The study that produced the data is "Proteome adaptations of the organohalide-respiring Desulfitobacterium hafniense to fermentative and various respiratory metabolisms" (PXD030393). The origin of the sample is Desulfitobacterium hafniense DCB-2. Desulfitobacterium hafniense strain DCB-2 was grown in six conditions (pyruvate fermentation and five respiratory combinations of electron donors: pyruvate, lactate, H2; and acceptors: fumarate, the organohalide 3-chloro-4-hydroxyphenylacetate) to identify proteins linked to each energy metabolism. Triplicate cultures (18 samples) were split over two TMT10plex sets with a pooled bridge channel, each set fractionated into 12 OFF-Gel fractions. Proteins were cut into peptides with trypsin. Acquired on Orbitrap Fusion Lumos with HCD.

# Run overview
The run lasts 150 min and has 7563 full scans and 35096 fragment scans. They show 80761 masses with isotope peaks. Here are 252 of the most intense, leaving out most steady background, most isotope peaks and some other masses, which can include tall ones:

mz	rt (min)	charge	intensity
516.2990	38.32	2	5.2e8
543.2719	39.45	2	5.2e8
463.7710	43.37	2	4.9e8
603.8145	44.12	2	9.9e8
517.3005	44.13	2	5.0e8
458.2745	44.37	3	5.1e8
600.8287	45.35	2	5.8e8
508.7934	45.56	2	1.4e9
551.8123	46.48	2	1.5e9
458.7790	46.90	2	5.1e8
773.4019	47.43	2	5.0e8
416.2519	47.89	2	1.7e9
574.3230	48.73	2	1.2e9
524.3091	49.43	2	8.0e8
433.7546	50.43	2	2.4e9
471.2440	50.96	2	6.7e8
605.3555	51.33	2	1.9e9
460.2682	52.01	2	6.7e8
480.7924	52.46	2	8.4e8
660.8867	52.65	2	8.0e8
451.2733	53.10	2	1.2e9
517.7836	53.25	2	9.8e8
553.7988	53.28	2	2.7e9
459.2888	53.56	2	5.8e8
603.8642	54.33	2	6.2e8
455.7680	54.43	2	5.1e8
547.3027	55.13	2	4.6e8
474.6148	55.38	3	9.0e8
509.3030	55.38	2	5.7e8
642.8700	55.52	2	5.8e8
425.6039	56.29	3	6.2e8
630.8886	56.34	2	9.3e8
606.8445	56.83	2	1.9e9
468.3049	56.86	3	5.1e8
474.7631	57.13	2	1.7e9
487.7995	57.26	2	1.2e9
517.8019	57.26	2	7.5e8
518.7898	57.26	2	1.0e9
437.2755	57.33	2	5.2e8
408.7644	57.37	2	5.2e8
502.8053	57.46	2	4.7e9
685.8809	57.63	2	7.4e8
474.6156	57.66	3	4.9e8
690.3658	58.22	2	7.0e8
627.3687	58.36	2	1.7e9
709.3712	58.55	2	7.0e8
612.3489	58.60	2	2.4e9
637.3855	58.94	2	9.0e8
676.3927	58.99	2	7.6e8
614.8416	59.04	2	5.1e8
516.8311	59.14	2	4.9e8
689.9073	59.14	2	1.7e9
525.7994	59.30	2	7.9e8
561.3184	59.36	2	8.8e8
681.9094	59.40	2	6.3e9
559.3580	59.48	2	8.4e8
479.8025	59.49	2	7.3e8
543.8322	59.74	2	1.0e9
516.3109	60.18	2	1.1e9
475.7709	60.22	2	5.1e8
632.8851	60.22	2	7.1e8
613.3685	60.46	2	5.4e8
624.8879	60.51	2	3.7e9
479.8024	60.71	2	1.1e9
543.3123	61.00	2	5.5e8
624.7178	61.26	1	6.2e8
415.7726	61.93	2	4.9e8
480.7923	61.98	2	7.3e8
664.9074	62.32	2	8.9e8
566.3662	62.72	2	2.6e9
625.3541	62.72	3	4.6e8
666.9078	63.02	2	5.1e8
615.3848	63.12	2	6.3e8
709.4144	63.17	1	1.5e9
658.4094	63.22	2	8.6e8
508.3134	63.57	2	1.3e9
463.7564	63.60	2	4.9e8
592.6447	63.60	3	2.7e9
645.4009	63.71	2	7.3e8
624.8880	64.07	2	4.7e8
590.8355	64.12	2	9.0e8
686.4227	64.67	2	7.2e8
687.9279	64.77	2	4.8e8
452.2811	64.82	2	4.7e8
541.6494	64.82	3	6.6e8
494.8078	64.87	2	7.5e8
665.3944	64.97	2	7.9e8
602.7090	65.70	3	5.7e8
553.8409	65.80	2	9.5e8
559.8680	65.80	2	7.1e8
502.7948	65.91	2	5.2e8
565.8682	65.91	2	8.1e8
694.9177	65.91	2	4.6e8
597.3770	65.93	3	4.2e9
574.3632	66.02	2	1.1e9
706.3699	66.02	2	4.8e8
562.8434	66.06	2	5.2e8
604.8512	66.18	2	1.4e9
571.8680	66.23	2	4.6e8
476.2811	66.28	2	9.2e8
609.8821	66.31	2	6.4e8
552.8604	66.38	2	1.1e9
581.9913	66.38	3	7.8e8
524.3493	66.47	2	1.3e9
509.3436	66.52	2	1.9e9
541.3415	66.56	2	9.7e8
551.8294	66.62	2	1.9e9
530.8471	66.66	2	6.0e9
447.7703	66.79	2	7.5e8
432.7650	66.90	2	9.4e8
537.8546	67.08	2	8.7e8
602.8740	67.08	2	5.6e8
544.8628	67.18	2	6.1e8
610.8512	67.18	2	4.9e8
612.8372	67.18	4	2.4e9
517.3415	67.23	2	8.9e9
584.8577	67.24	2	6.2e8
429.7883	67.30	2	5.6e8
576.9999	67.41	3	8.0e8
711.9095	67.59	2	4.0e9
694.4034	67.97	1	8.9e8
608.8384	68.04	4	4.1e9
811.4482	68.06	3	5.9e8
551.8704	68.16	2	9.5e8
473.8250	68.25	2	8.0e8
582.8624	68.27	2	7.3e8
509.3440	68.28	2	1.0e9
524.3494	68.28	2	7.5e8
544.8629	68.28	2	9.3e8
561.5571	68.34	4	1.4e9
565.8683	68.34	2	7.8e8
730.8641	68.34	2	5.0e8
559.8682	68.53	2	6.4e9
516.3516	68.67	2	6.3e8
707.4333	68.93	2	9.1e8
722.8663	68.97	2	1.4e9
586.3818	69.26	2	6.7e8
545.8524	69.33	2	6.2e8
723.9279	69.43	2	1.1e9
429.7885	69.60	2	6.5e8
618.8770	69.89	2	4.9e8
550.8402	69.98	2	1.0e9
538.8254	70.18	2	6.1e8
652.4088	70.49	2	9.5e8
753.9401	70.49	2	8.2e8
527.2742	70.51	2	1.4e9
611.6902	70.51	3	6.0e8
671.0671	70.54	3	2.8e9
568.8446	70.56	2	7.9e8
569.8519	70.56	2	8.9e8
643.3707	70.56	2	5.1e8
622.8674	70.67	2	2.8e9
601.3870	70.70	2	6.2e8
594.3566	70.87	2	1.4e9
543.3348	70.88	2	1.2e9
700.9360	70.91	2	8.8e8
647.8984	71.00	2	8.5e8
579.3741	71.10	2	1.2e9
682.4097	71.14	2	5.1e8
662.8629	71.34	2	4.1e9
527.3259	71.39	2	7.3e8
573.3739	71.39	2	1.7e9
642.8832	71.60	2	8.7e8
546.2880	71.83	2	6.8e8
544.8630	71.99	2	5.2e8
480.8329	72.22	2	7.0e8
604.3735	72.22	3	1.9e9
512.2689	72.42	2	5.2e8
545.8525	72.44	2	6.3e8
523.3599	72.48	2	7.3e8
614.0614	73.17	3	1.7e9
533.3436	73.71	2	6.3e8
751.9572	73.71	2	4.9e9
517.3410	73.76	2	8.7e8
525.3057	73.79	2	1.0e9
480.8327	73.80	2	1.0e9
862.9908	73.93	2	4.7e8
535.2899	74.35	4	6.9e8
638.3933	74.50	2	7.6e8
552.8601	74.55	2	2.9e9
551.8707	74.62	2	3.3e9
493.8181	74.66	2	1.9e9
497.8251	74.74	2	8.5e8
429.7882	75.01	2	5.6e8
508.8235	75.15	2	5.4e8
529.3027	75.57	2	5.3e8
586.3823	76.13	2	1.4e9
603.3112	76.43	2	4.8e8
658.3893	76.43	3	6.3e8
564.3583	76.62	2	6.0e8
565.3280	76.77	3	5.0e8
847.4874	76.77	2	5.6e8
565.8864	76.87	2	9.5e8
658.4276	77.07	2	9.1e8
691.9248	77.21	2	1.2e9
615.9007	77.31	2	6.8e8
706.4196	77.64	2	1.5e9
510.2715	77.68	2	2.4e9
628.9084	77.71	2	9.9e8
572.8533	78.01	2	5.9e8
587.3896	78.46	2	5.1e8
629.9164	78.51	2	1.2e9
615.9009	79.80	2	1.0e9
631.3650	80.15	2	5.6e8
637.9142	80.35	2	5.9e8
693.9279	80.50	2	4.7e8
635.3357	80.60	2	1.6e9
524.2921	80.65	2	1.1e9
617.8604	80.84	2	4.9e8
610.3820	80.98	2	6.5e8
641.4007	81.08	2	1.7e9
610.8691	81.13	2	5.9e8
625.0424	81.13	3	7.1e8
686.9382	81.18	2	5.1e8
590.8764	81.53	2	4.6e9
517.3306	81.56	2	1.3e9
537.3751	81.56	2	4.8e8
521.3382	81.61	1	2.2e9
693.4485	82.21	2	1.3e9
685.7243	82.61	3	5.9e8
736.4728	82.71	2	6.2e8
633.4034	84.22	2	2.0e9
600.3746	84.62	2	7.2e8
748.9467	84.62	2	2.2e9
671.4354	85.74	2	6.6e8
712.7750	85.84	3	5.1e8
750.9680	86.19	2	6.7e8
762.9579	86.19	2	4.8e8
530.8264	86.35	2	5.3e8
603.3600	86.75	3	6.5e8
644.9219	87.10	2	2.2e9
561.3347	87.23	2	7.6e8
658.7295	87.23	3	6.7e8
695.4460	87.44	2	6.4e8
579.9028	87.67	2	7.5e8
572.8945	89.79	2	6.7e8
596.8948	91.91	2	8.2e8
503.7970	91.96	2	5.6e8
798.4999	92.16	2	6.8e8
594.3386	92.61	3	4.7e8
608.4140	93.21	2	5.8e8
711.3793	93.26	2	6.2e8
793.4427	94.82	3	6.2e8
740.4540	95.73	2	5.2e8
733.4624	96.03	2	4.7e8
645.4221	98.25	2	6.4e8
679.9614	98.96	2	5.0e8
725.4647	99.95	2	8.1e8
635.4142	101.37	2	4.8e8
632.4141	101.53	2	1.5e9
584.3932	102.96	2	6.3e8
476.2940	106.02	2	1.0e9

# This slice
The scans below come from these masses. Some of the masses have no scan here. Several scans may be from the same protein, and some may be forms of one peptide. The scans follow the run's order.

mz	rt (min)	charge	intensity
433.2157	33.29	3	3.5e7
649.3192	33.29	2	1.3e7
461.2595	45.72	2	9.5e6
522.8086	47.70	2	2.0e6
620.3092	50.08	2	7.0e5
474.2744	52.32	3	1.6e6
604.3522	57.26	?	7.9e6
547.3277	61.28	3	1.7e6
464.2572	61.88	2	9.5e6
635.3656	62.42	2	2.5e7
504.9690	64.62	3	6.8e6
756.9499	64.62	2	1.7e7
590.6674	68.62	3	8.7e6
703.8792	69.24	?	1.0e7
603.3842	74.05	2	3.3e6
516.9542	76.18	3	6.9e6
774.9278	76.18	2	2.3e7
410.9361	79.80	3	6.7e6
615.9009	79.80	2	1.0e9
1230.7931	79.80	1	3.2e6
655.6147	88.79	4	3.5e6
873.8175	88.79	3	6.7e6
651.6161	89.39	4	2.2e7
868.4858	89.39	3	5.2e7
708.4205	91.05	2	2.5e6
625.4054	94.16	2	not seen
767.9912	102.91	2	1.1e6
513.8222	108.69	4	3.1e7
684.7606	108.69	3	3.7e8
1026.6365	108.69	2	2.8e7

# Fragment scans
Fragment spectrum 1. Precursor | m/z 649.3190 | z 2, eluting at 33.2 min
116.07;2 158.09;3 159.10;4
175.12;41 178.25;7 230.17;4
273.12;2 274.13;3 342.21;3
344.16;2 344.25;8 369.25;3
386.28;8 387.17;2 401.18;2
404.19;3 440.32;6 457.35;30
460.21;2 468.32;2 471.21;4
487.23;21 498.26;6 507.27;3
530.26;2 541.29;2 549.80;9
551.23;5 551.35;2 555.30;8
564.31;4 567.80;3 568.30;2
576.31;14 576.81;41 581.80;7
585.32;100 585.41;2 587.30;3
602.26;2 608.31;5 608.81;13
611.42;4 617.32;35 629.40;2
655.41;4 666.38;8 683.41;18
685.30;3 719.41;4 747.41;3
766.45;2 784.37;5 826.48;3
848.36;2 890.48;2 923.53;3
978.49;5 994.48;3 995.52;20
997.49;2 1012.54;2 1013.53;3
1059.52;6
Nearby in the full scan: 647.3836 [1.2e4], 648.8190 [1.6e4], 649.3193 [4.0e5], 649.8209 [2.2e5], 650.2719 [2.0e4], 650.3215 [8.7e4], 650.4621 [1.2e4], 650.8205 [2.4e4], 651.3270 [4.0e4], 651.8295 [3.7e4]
Interpretation: (tmt)-RVM(ox)DM(ox)NDR
Reliability: 99%
From: Formate--tetrahydrofolate ligase 1 (fhs1, Q251P8)
Peak assignments:
ion	m/z
y1-NH3+	158.09
y1+	175.12
tag ion	230.17
y2-NH3+	273.12
b1+	386.28
y3-NH3+	387.17
y3+	404.19
a2+	457.35
b2-NH3+	468.32
y4-CH4SO+	487.23
y4+	551.23
y5-CH4SO+	602.26
parent-CH4SO++	617.32
b4-CH4SO+	683.41
a4+	719.41
b4+	747.41
y7-CH4SO+	848.36
b7-CH4SO+	1059.52

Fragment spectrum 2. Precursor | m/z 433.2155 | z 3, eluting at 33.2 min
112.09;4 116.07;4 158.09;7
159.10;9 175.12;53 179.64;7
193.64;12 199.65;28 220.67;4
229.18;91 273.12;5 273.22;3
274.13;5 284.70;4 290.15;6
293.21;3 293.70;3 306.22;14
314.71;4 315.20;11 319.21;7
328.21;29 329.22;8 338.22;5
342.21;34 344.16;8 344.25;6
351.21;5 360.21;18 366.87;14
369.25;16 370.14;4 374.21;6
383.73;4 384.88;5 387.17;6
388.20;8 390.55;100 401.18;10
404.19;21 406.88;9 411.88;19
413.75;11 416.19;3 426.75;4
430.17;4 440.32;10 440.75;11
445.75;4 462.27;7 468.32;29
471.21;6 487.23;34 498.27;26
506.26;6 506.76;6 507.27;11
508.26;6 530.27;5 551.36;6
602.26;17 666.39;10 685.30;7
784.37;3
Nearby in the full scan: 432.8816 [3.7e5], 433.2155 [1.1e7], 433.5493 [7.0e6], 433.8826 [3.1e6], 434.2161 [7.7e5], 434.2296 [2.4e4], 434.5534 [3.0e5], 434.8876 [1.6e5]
Interpretation: (tmt)-RVM(ox)DM(ox)NDR
Reliability: 99%
From: Formate--tetrahydrofolate ligase 1 (fhs1, Q251P8)
Peak assignments:
ion	m/z
imm(R-NH3)	112.09
y1-NH3+	158.09
y1+	175.12
b1++	193.64
y2-NH3+	273.12
y2+	290.15
b4++	374.21
y3-NH3+	387.17
y3+	404.19
parent-CH4SO+++	411.88
b2-NH3+	468.32
y4-CH4SO+	487.23
y5-CH4SO+	602.26

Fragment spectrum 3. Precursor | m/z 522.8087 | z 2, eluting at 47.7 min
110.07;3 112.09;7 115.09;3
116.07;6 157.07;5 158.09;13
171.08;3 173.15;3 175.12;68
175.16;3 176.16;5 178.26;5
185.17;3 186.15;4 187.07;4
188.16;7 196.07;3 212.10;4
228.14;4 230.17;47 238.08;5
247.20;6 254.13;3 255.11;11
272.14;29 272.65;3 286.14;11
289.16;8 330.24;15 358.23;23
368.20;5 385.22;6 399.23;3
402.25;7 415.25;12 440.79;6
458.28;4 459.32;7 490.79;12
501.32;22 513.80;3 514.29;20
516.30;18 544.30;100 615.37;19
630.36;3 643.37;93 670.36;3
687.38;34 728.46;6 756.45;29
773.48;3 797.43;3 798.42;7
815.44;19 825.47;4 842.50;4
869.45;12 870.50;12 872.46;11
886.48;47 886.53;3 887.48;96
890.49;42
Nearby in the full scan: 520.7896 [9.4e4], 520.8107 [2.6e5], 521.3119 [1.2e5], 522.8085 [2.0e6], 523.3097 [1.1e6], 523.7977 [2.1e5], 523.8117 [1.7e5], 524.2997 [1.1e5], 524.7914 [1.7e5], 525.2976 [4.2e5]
Interpretation: (tmt)-QGEVINR
Reliability: 99%
From: Type I phosphodiesterase/nucleotide pyrophosphatase (Dhaf_4867, B8G0C6)
Peak assignments:
ion	m/z
imm(R-NH3)	112.09
y1-NH3+	158.09
y1+	175.12
internal GE	187.07
internal IN	228.14
tag ion	230.17
y2-NH3+	272.14
internal GEV	286.14
y2+	289.16
a1+	330.24
b1+	358.23
y3-NH3+	385.22
internal GEVI	399.23
y3+	402.25
b2+	415.25
y4+	501.32
parent-H2O++	513.80
parent-NH3++	514.29
a3+	516.30
b3+	544.30
a4+	615.37
y5+	630.36
b4+	643.37
y6-NH3+	670.36
y6+	687.38
a5+	728.46
b5+	756.45
a6+	842.50
b6+	870.50

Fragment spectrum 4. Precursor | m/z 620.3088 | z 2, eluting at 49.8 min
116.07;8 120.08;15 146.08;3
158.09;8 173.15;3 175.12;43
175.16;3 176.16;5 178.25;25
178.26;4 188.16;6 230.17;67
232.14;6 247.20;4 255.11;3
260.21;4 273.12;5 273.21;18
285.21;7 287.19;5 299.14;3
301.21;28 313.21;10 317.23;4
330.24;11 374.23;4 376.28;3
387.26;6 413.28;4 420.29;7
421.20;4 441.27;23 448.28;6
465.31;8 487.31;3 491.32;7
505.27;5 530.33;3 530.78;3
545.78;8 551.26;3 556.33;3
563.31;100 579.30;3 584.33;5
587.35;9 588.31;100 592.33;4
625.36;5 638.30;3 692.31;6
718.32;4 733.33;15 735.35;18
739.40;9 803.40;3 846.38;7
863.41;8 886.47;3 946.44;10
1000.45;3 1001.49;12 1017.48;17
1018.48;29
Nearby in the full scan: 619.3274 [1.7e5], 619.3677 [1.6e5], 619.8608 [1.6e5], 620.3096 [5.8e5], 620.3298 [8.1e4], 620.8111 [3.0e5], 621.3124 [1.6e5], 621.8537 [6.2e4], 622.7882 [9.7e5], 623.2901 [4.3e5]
Interpretation: (tmt)-M(ox)QPSNFDR
Reliability: 99%
From: Type I phosphodiesterase/nucleotide pyrophosphatase (Dhaf_4867, B8G0C6)
Peak assignments:
ion	m/z
imm(F)	120.08
y1-NH3+	158.09
y1+	175.12
tag ion	230.17
y2-NH3+	273.12
b2-CH4SO+	441.27
b2+	505.27
y4+	551.26
parent-CH4SO++	588.31
b4-CH4SO+	625.36
y5+	638.30
y6-NH3+	718.32
y6+	735.35
b5-CH4SO+	739.40
b5+	803.40
y7-NH3+	846.38
y7+	863.41
b6-CH4SO+	886.47
b7-CH4SO+	1001.49

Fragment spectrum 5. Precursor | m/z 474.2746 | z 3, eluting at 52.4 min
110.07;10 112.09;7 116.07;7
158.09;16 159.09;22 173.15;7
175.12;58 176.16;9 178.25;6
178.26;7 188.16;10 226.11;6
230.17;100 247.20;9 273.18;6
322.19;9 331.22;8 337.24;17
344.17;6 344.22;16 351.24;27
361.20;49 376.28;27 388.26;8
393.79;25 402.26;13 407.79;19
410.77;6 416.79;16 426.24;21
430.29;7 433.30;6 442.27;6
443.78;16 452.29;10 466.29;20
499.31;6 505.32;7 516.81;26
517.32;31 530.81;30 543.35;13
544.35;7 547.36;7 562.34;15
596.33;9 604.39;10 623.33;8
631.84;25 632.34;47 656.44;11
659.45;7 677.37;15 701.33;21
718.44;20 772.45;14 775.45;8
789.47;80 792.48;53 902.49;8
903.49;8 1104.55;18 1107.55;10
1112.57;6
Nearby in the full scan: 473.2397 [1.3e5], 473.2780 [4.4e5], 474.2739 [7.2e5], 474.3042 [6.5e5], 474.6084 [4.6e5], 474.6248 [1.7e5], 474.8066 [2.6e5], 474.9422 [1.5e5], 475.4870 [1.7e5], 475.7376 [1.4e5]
Interpretation: (tmt)-SK(tmt)EQEWR
Reliability: 95%
From: Uncharacterized protein (Dhaf_2190, B8FSL3)
Peak assignments:
ion	m/z
imm(R-NH3)	112.09
y1-NH3+	158.09
imm(W)	159.09
y1+	175.12
tag ion	230.17
y2-NH3+	344.17
y2+	361.20
b3++	402.26
b4++	466.29
b5++	530.81

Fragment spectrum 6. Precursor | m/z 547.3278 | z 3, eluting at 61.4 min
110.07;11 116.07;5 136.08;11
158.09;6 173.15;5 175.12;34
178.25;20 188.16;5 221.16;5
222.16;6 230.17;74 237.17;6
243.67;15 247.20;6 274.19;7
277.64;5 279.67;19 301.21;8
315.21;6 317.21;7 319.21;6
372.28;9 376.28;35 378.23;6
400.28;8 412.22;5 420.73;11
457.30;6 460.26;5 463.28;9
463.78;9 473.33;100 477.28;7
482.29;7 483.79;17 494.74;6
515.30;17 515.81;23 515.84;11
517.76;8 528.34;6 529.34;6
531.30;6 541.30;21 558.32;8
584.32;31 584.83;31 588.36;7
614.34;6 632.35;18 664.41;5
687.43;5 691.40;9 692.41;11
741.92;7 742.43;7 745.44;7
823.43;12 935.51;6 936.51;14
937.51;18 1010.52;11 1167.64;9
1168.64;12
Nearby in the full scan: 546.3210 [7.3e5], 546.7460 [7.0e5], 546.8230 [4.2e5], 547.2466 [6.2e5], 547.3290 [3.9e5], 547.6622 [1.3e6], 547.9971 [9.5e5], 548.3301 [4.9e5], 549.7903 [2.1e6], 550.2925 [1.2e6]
Interpretation: (tmt)-GRDPQGIVDPK(tmt)
Reliability: 99%
From: Type I phosphodiesterase/nucleotide pyrophosphatase (Dhaf_4867, B8G0C6)
Peak assignments:
ion	m/z
tag ion	230.17
y2++	237.17
b3++	279.67
y1+	376.28
b6-NH3++	412.22
b6++	420.73
y2+	473.33
b7++	477.28
b3-NH3+	541.30
b3+	558.32
b9++	584.32
b9++ isotope	584.83
y3+	588.36
y4+	687.43
b6-NH3+	823.43
b9+	1167.64
b9+ isotope	1168.64

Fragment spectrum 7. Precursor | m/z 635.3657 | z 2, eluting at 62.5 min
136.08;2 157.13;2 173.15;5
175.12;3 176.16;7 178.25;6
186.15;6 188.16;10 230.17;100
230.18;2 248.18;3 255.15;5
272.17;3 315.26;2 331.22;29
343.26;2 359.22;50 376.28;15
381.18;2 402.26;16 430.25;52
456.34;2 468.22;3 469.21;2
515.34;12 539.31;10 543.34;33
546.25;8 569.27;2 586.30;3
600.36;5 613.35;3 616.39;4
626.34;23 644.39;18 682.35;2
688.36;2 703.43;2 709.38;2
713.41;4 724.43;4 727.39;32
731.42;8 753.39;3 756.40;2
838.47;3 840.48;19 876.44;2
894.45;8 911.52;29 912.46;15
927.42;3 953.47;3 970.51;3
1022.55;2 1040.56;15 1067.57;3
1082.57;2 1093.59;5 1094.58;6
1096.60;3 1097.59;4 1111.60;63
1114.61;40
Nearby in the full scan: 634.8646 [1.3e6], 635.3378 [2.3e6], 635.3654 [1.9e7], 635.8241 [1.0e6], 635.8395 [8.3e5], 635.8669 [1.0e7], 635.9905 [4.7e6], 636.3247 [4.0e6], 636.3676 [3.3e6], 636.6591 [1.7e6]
Interpretation: (tmt)-EALTSM(diox)K(tmt)
Reliability: 90%
From: Formate--tetrahydrofolate ligase 1 (fhs1, Q251P8)
Peak assignments:
ion	m/z
tag ion	230.17
a1+	331.22
b1+	359.22
y1+	376.28
a2+	402.26
b2+	430.25
a3+	515.34
y2+	539.31
b3+	543.34
a4+	616.39
y3+	626.34
b4+	644.39
a5+	703.43
y4-H2O+	709.38
b5-H2O+	713.41
y4+	727.39
b5+	731.42
y5+	840.48
b6-H2O+	876.44
b6+	894.45
y6+	911.52

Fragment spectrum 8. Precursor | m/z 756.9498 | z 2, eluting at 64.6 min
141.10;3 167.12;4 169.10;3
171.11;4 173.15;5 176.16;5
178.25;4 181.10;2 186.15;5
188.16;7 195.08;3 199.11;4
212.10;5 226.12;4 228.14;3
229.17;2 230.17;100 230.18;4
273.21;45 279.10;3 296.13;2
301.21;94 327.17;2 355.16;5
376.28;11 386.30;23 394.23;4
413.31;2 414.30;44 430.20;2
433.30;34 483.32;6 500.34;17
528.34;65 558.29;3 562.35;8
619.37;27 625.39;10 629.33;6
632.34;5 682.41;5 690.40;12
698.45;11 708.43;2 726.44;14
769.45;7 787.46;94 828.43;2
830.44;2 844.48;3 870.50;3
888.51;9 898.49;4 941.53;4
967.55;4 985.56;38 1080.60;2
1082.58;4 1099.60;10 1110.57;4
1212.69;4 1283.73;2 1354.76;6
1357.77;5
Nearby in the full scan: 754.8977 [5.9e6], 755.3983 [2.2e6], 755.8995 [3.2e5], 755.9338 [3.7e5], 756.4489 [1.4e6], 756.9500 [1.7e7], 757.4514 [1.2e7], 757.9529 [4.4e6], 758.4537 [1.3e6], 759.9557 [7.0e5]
Interpretation: (tmt)-AINPTPAGEGK(tmt)
Reliability: 99%
From: Formate--tetrahydrofolate ligase 1 (fhs1, Q251P8) (or a close relative)
Peak assignments:
ion	m/z
internal PA-CO	141.10
internal PA	169.10
internal PT-CO	171.11
internal PT-H2O	181.10
internal PT	199.11
internal NP	212.10
internal PAG	226.12
internal IN	228.14
tag ion	230.17
a1+	273.21
b1+	301.21
internal TPAG	327.17
internal PAGE	355.16
y1+	376.28
a2+	386.30
y6++	394.23
b2+	414.30
y2+	433.30
a3+	500.34
b3+	528.34
y3+	562.35
y4+	619.37
b4+	625.39
y5+	690.40
a5+	698.45
b5-H2O+	708.43
b5+	726.44
y6-H2O+	769.45
y6+	787.46
y7-H2O+	870.50
y7+	888.51
y8-H2O+	967.55
y8+	985.56
b9+	1080.60
y9-NH3+	1082.58
y9+	1099.60
y10+	1212.69

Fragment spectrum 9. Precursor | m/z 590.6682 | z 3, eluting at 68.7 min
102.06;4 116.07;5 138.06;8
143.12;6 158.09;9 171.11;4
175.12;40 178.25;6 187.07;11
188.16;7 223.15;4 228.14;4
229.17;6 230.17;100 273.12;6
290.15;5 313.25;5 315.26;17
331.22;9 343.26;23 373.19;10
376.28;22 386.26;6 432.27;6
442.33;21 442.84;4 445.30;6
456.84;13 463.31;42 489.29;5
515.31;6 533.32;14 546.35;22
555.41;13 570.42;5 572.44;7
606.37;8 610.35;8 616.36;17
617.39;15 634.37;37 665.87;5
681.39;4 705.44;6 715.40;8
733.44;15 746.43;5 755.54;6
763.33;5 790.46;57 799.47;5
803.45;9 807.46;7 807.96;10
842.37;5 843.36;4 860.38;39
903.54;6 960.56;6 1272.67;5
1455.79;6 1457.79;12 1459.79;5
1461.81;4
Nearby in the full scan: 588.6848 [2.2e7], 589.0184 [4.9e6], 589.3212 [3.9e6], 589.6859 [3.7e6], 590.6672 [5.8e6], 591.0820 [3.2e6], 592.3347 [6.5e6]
Interpretation: (tmt)-TTTTVGLGQ(deam)AM(ox)SK(tmt)
Reliability: 98%
From: Formate--tetrahydrofolate ligase 1 (fhs1, Q251P8)
Peak assignments:
ion	m/z
y2-H2O++	223.15
internal GLG	228.14
tag ion	230.17
b1+	331.22
y1+	376.28
b2+	432.27
y2-H2O+	445.30
y2+	463.31
b3-H2O+	515.31
b3+	533.32
y3-CH4SO+	546.35
a4+	606.37
y3+	610.35
b4-H2O+	616.36
y4-CH4SO+	617.39
b4+	634.37
y4+	681.39
a5+	705.44
b5+	733.44
y5-CH4SO+	746.43
b6+	790.46
y6-CH4SO+	803.45
b7+	903.54
b8+	960.56

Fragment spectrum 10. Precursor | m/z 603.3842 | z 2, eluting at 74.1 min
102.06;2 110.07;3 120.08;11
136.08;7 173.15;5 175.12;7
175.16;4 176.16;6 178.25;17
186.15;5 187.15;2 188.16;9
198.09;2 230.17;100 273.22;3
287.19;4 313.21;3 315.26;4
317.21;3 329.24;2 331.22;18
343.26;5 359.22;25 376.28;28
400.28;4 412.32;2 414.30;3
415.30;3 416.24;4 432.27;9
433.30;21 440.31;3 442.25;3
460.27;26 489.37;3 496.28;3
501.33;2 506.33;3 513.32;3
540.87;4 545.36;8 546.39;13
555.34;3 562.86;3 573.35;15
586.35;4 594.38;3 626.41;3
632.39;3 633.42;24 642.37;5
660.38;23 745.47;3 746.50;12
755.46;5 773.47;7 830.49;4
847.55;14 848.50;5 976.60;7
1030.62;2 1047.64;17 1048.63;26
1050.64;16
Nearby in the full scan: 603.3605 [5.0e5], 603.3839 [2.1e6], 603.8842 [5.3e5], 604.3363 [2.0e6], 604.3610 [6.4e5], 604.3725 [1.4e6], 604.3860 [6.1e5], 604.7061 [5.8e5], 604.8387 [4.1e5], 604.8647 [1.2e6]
Interpretation: (tmt)-ETISLGK(tmt)
Reliability: 95%
From: PAS modulated sigma54 specific transcriptional regulator, Fis family (Dhaf_2509, B8FUC3)
Peak assignments:
ion	m/z
imm(E)	102.06
tag ion	230.17
a1+	331.22
b1+	359.22
y1+	376.28
a2+	432.27
y2+	433.30
b2-H2O+	442.25
b2+	460.27
a3+	545.36
y3+	546.39
b3-H2O+	555.34
b3+	573.35
parent-H2O++	594.38
a4+	632.39
y4+	633.42
b4-H2O+	642.37
b4+	660.38
a5+	745.47
y5+	746.50
b5-H2O+	755.46
b5+	773.47
b6+	830.49
y6+	847.55

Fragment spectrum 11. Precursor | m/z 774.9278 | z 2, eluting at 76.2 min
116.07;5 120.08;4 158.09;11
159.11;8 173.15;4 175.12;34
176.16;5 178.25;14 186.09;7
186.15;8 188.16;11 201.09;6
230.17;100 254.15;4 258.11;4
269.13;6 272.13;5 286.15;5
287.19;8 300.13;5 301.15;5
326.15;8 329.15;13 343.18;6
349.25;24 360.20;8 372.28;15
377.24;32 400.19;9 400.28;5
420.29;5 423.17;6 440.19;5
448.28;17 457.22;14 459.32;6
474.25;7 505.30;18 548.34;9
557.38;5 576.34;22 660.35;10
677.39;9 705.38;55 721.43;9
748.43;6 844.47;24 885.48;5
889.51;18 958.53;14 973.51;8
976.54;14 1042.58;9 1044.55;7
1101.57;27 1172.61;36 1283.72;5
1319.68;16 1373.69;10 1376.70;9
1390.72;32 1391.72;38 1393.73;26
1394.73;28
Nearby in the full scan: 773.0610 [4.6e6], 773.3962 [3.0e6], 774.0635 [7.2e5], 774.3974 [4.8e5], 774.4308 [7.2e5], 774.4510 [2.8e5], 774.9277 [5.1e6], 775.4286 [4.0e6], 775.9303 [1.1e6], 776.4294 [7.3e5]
Interpretation: (tmt)-FAGAEAISVNGQR
Reliability: 99%
From: DUF881 domain-containing protein (Dhaf_0148, B8FZD3)
Peak assignments:
ion	m/z
imm(F)	120.08
y1-NH3+	158.09
y1+	175.12
internal GQ	186.09
internal AE	201.09
tag ion	230.17
internal GAE	258.11
internal AEA	272.13
y2-NH3+	286.15
internal NGQ	300.13
internal SVN	301.15
internal AGAE	329.15
y3-NH3+	343.18
a1+	349.25
y3+	360.20
b1+	377.24
a2+	420.29
b2+	448.28
y4-NH3+	457.22
y4+	474.25
b3+	505.30
a4+	548.34
b4+	576.34
y6+	660.35
a5+	677.39
b5+	705.38
y8+	844.47
b7+	889.51
b8-H2O+	958.53
y9+	973.51
b8+	976.54
y10+	1044.55
y11+	1101.57
y12+	1172.61

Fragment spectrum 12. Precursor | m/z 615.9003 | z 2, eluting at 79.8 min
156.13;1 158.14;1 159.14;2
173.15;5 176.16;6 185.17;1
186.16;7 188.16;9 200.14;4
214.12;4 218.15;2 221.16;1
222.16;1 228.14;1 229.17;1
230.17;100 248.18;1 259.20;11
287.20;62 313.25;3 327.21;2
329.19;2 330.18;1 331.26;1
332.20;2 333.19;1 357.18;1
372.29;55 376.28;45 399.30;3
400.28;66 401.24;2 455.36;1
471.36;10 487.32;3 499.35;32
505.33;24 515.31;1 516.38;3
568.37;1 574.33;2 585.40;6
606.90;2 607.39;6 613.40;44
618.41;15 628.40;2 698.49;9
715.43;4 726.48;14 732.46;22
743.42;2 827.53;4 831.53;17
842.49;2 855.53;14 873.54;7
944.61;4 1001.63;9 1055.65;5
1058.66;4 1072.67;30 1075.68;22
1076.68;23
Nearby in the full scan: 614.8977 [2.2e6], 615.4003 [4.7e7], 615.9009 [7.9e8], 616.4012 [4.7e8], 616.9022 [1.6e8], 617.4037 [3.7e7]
Interpretation: (tmt)-GIVNLEK(tmt)
Reliability: 99%
From: Formate--tetrahydrofolate ligase 1 (fhs1, Q251P8)
Peak assignments:
ion	m/z
internal NL-CO	200.14
internal VN	214.12
internal NL	228.14
tag ion	230.17
a1+	259.20
b1+	287.20
internal IVN	327.21
internal NLE	357.18
a2+	372.29
y1+	376.28
b2+	400.28
a3+	471.36
y2-H2O+	487.32
b3+	499.35
y2+	505.33
a4+	585.40
parent-H2O++	606.90
parent-NH3++	607.39
b4+	613.40
y3+	618.41
a5+	698.49
y4-NH3+	715.43
b5+	726.48
y4+	732.46
a6+	827.53
y5+	831.53
b6+	855.53
y6+	944.61

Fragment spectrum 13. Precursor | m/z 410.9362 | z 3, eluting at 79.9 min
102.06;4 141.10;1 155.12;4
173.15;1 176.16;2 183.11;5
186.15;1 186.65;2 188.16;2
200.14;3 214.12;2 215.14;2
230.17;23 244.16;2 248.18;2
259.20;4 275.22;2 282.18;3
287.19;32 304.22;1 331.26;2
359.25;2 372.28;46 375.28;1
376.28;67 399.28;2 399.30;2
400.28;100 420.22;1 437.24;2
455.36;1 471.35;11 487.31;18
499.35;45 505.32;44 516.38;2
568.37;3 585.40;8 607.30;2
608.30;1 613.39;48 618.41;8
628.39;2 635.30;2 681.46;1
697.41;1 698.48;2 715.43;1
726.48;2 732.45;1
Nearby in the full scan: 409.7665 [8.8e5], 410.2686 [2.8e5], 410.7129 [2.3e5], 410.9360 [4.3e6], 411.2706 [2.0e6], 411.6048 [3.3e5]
The same neutral mass as scan 12, at another charge and at about the same time. Shared peaks include scan 12's b2+, b3+, b4+, b5+, y1+, y2+, y3+ and y4+.
Interpretation: (tmt)-GIVNLEK(tmt)
Reliability: 98%
From: Formate--tetrahydrofolate ligase 1 (fhs1, Q251P8)
Peak assignments:
ion	m/z
imm(E)	102.06
internal VN	214.12
tag ion	230.17
y2-H2O++	244.16
a1+	259.20
b1+	287.19
y1-NH3+	359.25
a2+	372.28
y1+	376.28
b2+	400.28
a3+	471.35
y2-H2O+	487.31
b3+	499.35
y2+	505.32
a4+	585.40
b4+	613.39
y3+	618.41
a5+	698.48
y4-NH3+	715.43
b5+	726.48
y4+	732.45

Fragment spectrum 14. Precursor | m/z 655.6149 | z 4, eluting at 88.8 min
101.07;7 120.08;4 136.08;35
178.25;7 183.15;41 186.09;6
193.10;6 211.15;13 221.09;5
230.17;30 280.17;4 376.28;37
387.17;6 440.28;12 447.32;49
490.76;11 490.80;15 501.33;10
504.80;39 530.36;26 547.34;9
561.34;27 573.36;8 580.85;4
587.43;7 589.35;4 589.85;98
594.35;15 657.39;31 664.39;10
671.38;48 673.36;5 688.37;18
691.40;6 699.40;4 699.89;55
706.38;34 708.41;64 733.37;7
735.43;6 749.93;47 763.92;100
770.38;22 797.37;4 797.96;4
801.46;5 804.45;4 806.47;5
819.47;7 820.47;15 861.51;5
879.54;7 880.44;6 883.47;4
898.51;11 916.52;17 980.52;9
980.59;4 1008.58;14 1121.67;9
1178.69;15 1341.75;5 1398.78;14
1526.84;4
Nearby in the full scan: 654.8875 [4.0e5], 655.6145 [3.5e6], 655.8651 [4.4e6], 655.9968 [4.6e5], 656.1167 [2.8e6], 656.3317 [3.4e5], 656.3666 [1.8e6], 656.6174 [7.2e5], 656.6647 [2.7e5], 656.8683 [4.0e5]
Interpretation: (tmt)-K(tmt)YEELGYGQLPIC(cam)M(diox)AK(tmt)
Reliability: 90%
From: Formate--tetrahydrofolate ligase 1 (fhs1, Q251P8)
Peak assignments:
ion	m/z
imm(Q)	101.07
imm(Y)	136.08
internal LP-CO	183.15
internal GQ	186.09
internal GY-CO	193.10
internal LP	211.15
internal GY	221.09
tag ion	230.17
y1+	376.28
b3++	440.28
y2+	447.32
y6++	490.76
b4++	504.80
b5++	561.34
b6-H2O++	580.85
b1+	587.43
b6++	589.85
b7++	671.38
b8++	699.89
b9++	763.92
y4+	770.38
b10++	820.47
b3+	879.54
y5+	883.47
y6+	980.52
a4+	980.59
b4+	1008.58
b5+	1121.67
b6+	1178.69
b7+	1341.75
b8+	1398.78
b9+	1526.84

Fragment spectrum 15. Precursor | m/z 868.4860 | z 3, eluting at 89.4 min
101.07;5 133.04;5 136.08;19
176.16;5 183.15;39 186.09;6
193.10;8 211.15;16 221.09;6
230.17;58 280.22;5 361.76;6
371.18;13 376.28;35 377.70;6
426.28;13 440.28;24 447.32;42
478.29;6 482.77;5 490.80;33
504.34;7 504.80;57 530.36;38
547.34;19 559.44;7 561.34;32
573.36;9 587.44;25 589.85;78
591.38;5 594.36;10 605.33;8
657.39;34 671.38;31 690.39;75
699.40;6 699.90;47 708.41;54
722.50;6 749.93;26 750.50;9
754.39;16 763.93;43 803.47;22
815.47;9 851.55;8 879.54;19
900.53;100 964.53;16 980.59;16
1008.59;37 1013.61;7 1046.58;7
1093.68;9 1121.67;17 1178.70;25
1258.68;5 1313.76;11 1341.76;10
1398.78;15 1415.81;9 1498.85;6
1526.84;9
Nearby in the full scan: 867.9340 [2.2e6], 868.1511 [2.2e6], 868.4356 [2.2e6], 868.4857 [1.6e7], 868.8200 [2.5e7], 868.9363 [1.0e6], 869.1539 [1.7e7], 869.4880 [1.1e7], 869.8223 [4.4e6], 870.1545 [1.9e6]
Compared with scan 14, this peptide measures about 15.99 Da lighter. The peaks in common include that scan's b7+, b7++, b8+, b8++, b9+, b9++, y1+ and y2+. Shifted by that mass, divided by the ion's charge: scan 14's y4+ to 754.39, y6+ to 964.53, y6++ to 482.77.
Interpretation: (tmt)-K(tmt)YEELGYGQLPIC(cam)M(ox)AK(tmt)
Reliability: 99%
From: Formate--tetrahydrofolate ligase 1 (fhs1, Q251P8)
Peak assignments:
ion	m/z
imm(Q)	101.07
imm(C(cam))	133.04
imm(Y)	136.08
internal LP-CO	183.15
internal GQ	186.09
internal GY-CO	193.10
internal LP	211.15
internal GY	221.09
tag ion	230.17
internal PIC(cam)	371.18
y1+	376.28
y4++	377.70
b3++	440.28
y2+	447.32
y6++	482.77
b4++	504.80
y3-CH4SO+	530.36
a1+	559.44
b5++	561.34
b1+	587.44
b6++	589.85
y3+	594.36
b7++	671.38
y4-CH4SO+	690.39
b8++	699.90
a2+	722.50
b2+	750.50
y4+	754.39
b9++	763.93
y5-CH4SO+	803.47
a3+	851.55
b3+	879.54
y6-CH4SO+	900.53
y6+	964.53
a4+	980.59
b4+	1008.59
y7-CH4SO+	1013.61
a5+	1093.68
b5+	1121.67
b6+	1178.70
a7+	1313.76
b7+	1341.76
b8+	1398.78
a9+	1498.85
b9+	1526.84

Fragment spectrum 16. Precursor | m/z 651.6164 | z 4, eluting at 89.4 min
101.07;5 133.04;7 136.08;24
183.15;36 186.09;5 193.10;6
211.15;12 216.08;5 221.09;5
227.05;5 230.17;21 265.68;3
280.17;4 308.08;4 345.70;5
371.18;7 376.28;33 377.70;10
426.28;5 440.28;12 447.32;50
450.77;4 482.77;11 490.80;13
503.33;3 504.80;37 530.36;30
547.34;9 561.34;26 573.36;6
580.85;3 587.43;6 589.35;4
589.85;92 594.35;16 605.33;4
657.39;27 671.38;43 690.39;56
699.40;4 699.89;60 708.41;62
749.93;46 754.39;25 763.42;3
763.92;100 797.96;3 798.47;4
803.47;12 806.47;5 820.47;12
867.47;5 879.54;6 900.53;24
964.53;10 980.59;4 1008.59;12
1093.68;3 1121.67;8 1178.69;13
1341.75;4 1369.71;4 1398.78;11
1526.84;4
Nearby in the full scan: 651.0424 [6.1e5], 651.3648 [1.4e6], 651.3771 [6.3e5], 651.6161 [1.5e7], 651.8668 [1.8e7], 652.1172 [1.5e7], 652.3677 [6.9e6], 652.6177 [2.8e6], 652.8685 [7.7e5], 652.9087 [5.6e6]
The same neutral mass as scan 15, at another charge and at about the same time. Recurring here: that scan's b9++, y1+, y2+, y3+, y4+, y4++, y6+ and y6++.
Interpretation: (tmt)-K(tmt)YEELGYGQLPIC(cam)M(ox)AK(tmt)
Reliability: 99%
From: Formate--tetrahydrofolate ligase 1 (fhs1, Q251P8)
Peak assignments:
ion	m/z
imm(Q)	101.07
imm(C(cam))	133.04
imm(Y)	136.08
internal LP-CO	183.15
internal GQ	186.09
internal GY-CO	193.10
internal LP	211.15
internal GY	221.09
tag ion	230.17
internal C(cam)M(ox)	308.08
y4-CH4SO++	345.70
internal PIC(cam)	371.18
y1+	376.28
y4++	377.70
b3++	440.28
y2+	447.32
y6-CH4SO++	450.77
y6++	482.77
b4++	504.80
y3-CH4SO+	530.36
b5++	561.34
b6-H2O++	580.85
b1+	587.43
b6++	589.85
y3+	594.35
b7++	671.38
y4-CH4SO+	690.39
b8++	699.89
y4+	754.39
b9++	763.92
y5-CH4SO+	803.47
b10++	820.47
y5+	867.47
b3+	879.54
y6-CH4SO+	900.53
y6+	964.53
a4+	980.59
b4+	1008.59
a5+	1093.68
b5+	1121.67
b6+	1178.69
b7+	1341.75
b8+	1398.78
b9+	1526.84

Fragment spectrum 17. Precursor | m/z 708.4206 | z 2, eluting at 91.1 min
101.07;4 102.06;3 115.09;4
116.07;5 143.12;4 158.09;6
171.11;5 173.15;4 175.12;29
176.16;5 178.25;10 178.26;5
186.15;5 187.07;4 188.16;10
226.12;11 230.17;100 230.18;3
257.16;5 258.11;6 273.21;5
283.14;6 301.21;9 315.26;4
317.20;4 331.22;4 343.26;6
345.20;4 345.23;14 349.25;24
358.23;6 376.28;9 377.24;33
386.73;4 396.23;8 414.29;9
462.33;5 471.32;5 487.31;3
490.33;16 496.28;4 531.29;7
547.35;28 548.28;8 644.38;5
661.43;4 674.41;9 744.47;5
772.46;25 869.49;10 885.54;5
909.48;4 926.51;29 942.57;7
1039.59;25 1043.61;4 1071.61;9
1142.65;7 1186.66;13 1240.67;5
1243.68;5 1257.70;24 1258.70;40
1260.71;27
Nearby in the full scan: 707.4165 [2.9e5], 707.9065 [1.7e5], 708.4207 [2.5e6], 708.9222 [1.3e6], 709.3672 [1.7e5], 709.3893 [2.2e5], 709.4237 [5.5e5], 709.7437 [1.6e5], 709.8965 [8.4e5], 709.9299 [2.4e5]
Interpretation: (tmt)-FLGPQIGEAVR
Reliability: 99%
From: PAS modulated sigma54 specific transcriptional regulator, Fis family (Dhaf_2509, B8FUC3)
Peak assignments:
ion	m/z
imm(Q)	101.07
imm(E)	102.06
internal LG-CO	143.12
y1-NH3+	158.09
internal LG	171.11
y1+	175.12
internal GE	187.07
internal PQ	226.12
tag ion	230.17
y2-NH3+	257.16
internal GEA	258.11
internal GPQ	283.14
y3+	345.23
a1+	349.25
b1+	377.24
internal LGPQ	396.23
a2+	462.33
b2+	490.33
y5+	531.29
b3+	547.35
y6+	644.38
a5+	744.47
b5+	772.46
y8+	869.49
b6+	885.54
y9-NH3+	909.48
y9+	926.51
b7+	942.57
y10+	1039.59
a8+	1043.61
b8+	1071.61
b9+	1142.65

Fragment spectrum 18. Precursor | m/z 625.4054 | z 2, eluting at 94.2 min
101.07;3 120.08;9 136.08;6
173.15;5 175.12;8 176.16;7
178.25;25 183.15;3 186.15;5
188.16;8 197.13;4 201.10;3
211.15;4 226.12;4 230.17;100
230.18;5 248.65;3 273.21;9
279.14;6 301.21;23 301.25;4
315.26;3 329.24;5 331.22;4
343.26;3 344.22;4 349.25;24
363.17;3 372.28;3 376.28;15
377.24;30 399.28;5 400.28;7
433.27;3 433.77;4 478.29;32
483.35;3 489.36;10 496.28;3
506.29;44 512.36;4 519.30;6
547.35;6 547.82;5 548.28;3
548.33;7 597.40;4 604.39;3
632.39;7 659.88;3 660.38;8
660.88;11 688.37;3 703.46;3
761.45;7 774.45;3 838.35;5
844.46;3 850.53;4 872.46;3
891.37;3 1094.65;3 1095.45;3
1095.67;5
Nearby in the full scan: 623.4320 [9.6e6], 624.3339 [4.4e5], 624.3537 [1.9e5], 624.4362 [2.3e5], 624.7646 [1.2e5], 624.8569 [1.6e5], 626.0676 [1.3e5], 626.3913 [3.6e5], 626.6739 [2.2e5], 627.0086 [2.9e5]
Interpretation: (tmt)-AVFVDLK(tmt)
Reliability: 99%
From: PAS modulated sigma54 specific transcriptional regulator, Fis family (Dhaf_2509, B8FUC3)
Peak assignments:
ion	m/z
imm(F)	120.08
tag ion	230.17
a1+	273.21
b1+	301.21
a2+	372.28
y1+	376.28
b2+	400.28
y2+	489.36
b3+	547.35
y3+	604.39
y4+	703.46
b5+	761.45
y5+	850.53

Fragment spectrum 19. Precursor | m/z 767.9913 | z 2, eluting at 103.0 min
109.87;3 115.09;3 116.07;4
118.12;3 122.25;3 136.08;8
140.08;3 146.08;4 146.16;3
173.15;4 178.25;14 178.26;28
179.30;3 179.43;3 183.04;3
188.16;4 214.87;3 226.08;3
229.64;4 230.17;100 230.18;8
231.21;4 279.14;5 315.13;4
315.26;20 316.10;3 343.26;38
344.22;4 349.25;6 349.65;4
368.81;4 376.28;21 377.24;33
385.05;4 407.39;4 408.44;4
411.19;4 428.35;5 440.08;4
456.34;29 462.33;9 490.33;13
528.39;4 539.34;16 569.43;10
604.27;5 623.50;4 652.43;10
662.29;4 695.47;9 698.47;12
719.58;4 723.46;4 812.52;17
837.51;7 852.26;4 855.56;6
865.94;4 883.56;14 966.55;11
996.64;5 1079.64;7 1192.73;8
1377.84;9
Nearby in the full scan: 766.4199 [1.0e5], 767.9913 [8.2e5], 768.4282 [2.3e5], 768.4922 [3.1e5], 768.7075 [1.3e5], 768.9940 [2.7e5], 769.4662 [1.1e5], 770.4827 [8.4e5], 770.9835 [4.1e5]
Interpretation: (tmt)-ILIENALYK(tmt)
Reliability: 99%
From: PAS modulated sigma54 specific transcriptional regulator, Fis family (Dhaf_2509, B8FUC3)
Peak assignments:
ion	m/z
imm(Y)	136.08
tag ion	230.17
internal ENA	315.13
a1+	315.26
b1+	343.26
y1+	376.28
a2+	428.35
b2+	456.34
y2+	539.34
b3+	569.43
y3+	652.43
b4+	698.47
y4+	723.46
b5+	812.52
y5+	837.51
a6+	855.56
b6+	883.56
y6+	966.55
b7+	996.64
y7+	1079.64
y8+	1192.73

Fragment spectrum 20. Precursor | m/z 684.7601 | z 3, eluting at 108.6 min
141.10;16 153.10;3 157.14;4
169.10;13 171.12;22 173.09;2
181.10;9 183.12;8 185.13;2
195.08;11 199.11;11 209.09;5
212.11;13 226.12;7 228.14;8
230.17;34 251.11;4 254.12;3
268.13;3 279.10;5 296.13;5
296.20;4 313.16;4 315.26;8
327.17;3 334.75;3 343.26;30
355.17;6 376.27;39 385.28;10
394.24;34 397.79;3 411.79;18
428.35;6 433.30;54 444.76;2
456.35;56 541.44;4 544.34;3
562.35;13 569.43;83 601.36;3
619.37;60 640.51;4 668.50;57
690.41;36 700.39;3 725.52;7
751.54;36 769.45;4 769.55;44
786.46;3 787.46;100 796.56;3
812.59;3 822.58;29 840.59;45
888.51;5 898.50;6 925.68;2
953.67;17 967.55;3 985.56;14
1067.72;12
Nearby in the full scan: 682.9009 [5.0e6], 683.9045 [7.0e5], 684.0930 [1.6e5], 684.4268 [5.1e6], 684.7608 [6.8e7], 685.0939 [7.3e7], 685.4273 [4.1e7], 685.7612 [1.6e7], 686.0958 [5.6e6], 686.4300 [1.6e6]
Compared with scan 8, the neutral mass is about 539.37 Da heavier. The peaks in common include that scan's y2+, y3+, y4+, y5+, y6+, y6++, y7+ and y8+. Shifted by that mass: scan 8's b1+ to 840.59 (b6+ here), b2+ to 953.67 (b7+ here), b3+ to 1067.72 (b8+ here).
Interpretation: (tmt)-LILVTAINPTPAGEGK(tmt)
Reliability: 99%
From: Formate--tetrahydrofolate ligase 1 (fhs1, Q251P8) (or a close relative)
Peak assignments:
ion	m/z
internal PA-CO	141.10
internal AI-CO	157.14
internal PA	169.10
internal PT-CO	171.12
internal TA	173.09
internal PT-H2O	181.10
internal AI	185.13
internal PT	199.11
internal NP	212.11
internal PAG	226.12
internal IN	228.14
tag ion	230.17
internal NPT	313.16
a1+	315.26
internal TPAG	327.17
b1+	343.26
internal PAGE	355.17
y6++	394.24
a2+	428.35
y2+	433.30
y7++	444.76
b2+	456.35
a3+	541.44
y3-H2O+	544.34
y3+	562.35
b3+	569.43
y4-H2O+	601.36
y4+	619.37
a4+	640.51
b4+	668.50
y5+	690.41
b5-H2O+	751.54
y6-H2O+	769.45
b5+	769.55
y6+	787.46
a6+	812.59
b6-H2O+	822.58
b6+	840.59
y7+	888.51
a7+	925.68
b7+	953.67
y8-H2O+	967.55
y8+	985.56
b8+	1067.72

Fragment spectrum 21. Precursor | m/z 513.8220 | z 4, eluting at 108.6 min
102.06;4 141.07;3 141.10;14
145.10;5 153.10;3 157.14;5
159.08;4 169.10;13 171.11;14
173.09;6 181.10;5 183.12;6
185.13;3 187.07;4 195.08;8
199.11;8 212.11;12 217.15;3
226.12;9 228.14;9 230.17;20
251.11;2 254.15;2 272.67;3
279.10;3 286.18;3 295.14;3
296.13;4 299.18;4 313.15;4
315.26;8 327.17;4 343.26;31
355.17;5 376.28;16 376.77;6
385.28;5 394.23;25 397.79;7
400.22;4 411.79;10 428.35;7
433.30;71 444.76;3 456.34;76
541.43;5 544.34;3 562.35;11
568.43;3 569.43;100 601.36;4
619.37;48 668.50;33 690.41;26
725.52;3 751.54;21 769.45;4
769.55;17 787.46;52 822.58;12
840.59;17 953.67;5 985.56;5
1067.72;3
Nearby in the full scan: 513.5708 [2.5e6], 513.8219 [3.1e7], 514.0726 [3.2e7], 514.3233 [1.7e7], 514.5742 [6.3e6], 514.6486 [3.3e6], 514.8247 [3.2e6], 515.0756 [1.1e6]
The same neutral mass as scan 20, in a different charge state and at about the same time. The peaks in common include scan 20's y2+, y3+, y4+, y5+, y6+, y6++, y7++ and y8+.
Interpretation: (tmt)-LILVTAINPTPAGEGK(tmt)
Reliability: 99%
From: Formate--tetrahydrofolate ligase 1 (fhs1, Q251P8) (or a close relative)
Peak assignments:
ion	m/z
imm(E)	102.06
internal PA-CO	141.10
internal TA-CO	145.10
internal AI-CO	157.14
internal GE-CO	159.08
internal PA	169.10
internal PT-CO	171.11
internal TA	173.09
internal PT-H2O	181.10
internal AI	185.13
internal GE	187.07
internal PT	199.11
internal NP	212.11
y2++	217.15
internal PAG	226.12
internal IN	228.14
tag ion	230.17
y3-H2O++	272.67
internal TAI	286.18
internal NPT-H2O	295.14
internal AIN	299.18
internal NPT	313.15
a1+	315.26
internal TPAG	327.17
b1+	343.26
internal PAGE	355.17
y1+	376.28
y6++	394.23
internal TAIN	400.22
a2+	428.35
y2+	433.30
y7++	444.76
b2+	456.34
a3+	541.43
y3-H2O+	544.34
y3+	562.35
b3+	569.43
y4-H2O+	601.36
y4+	619.37
b4+	668.50
y5+	690.41
b5-H2O+	751.54
y6-H2O+	769.45
b5+	769.55
y6+	787.46
b6-H2O+	822.58
b6+	840.59
b7+	953.67
y8+	985.56
b8+	1067.72

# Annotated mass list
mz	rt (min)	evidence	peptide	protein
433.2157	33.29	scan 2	(tmt)-RVM(ox)DM(ox)NDR	fhs1
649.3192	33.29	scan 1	(tmt)-RVM(ox)DM(ox)NDR	fhs1
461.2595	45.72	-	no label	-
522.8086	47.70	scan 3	(tmt)-QGEVINR	Type I phosphodiesterase/nucleotide pyrophosphatase (B8G0C6)
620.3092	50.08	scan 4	(tmt)-M(ox)QPSNFDR	Type I phosphodiesterase/nucleotide pyrophosphatase (B8G0C6)
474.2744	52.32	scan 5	(tmt)-SK(tmt)EQEWR	Uncharacterized protein (B8FSL3)
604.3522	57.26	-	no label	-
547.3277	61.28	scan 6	(tmt)-GRDPQGIVDPK(tmt)	Type I phosphodiesterase/nucleotide pyrophosphatase (B8G0C6)
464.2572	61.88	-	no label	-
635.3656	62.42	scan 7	(tmt)-EALTSM(diox)K(tmt)	fhs1
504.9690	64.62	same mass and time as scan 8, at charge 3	(tmt)-AINPTPAGEGK(tmt)	fhs1 (or a close relative)
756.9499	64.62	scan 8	(tmt)-AINPTPAGEGK(tmt)	fhs1 (or a close relative)
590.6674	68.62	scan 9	(tmt)-TTTTVGLGQ(deam)AM(ox)SK(tmt)	fhs1
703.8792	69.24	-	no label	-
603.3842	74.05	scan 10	(tmt)-ETISLGK(tmt)	PAS modulated sigma54 specific transcriptional regulator, Fis family (B8FUC3)
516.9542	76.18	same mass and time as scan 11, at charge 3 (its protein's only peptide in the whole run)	(tmt)-FAGAEAISVNGQR	DUF881 domain-containing protein (B8FZD3) (rests on one peptide)
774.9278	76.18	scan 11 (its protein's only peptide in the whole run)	(tmt)-FAGAEAISVNGQR	DUF881 domain-containing protein (B8FZD3) (rests on one peptide)
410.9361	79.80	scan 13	(tmt)-GIVNLEK(tmt)	fhs1
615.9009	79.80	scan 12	(tmt)-GIVNLEK(tmt)	fhs1
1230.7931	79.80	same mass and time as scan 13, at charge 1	(tmt)-GIVNLEK(tmt)	fhs1
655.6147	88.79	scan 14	(tmt)-K(tmt)YEELGYGQLPIC(cam)M(diox)AK(tmt)	fhs1
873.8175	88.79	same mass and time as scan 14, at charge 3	(tmt)-K(tmt)YEELGYGQLPIC(cam)M(diox)AK(tmt)	fhs1
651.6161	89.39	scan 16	(tmt)-K(tmt)YEELGYGQLPIC(cam)M(ox)AK(tmt)	fhs1
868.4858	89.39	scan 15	(tmt)-K(tmt)YEELGYGQLPIC(cam)M(ox)AK(tmt)	fhs1
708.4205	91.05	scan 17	(tmt)-FLGPQIGEAVR	PAS modulated sigma54 specific transcriptional regulator, Fis family (B8FUC3)
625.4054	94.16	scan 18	(tmt)-AVFVDLK(tmt)	PAS modulated sigma54 specific transcriptional regulator, Fis family (B8FUC3)
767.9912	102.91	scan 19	(tmt)-ILIENALYK(tmt)	PAS modulated sigma54 specific transcriptional regulator, Fis family (B8FUC3)
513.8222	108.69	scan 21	(tmt)-LILVTAINPTPAGEGK(tmt)	fhs1 (or a close relative)
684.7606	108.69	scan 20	(tmt)-LILVTAINPTPAGEGK(tmt)	fhs1 (or a close relative)
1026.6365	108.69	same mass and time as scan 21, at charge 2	(tmt)-LILVTAINPTPAGEGK(tmt)	fhs1 (or a close relative)

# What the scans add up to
- Scans 1, 2, 7, 8, 9, 12, 13, 14, 15, 16, 20 and 21: 7 peptides of Formate--tetrahydrofolate ligase 1 (fhs1, Q251P8). These scans cover residues 56-84, 165-172, 356-362 and 466-488 of its 556 residues. 2 of the peptides could also come from a close relative.
- Scans 3, 4 and 6: 3 peptides of Type I phosphodiesterase/nucleotide pyrophosphatase (Dhaf_4867, B8G0C6). These scans cover residues 354-361, 523-533 and 620-626 of its 660 residues.
- Scans 10, 17, 18 and 19: 4 peptides of PAS modulated sigma54 specific transcriptional regulator, Fis family (Dhaf_2509, B8FUC3). These scans cover residues 93-99, 295-305, 380-386 and 651-659 of its 696 residues.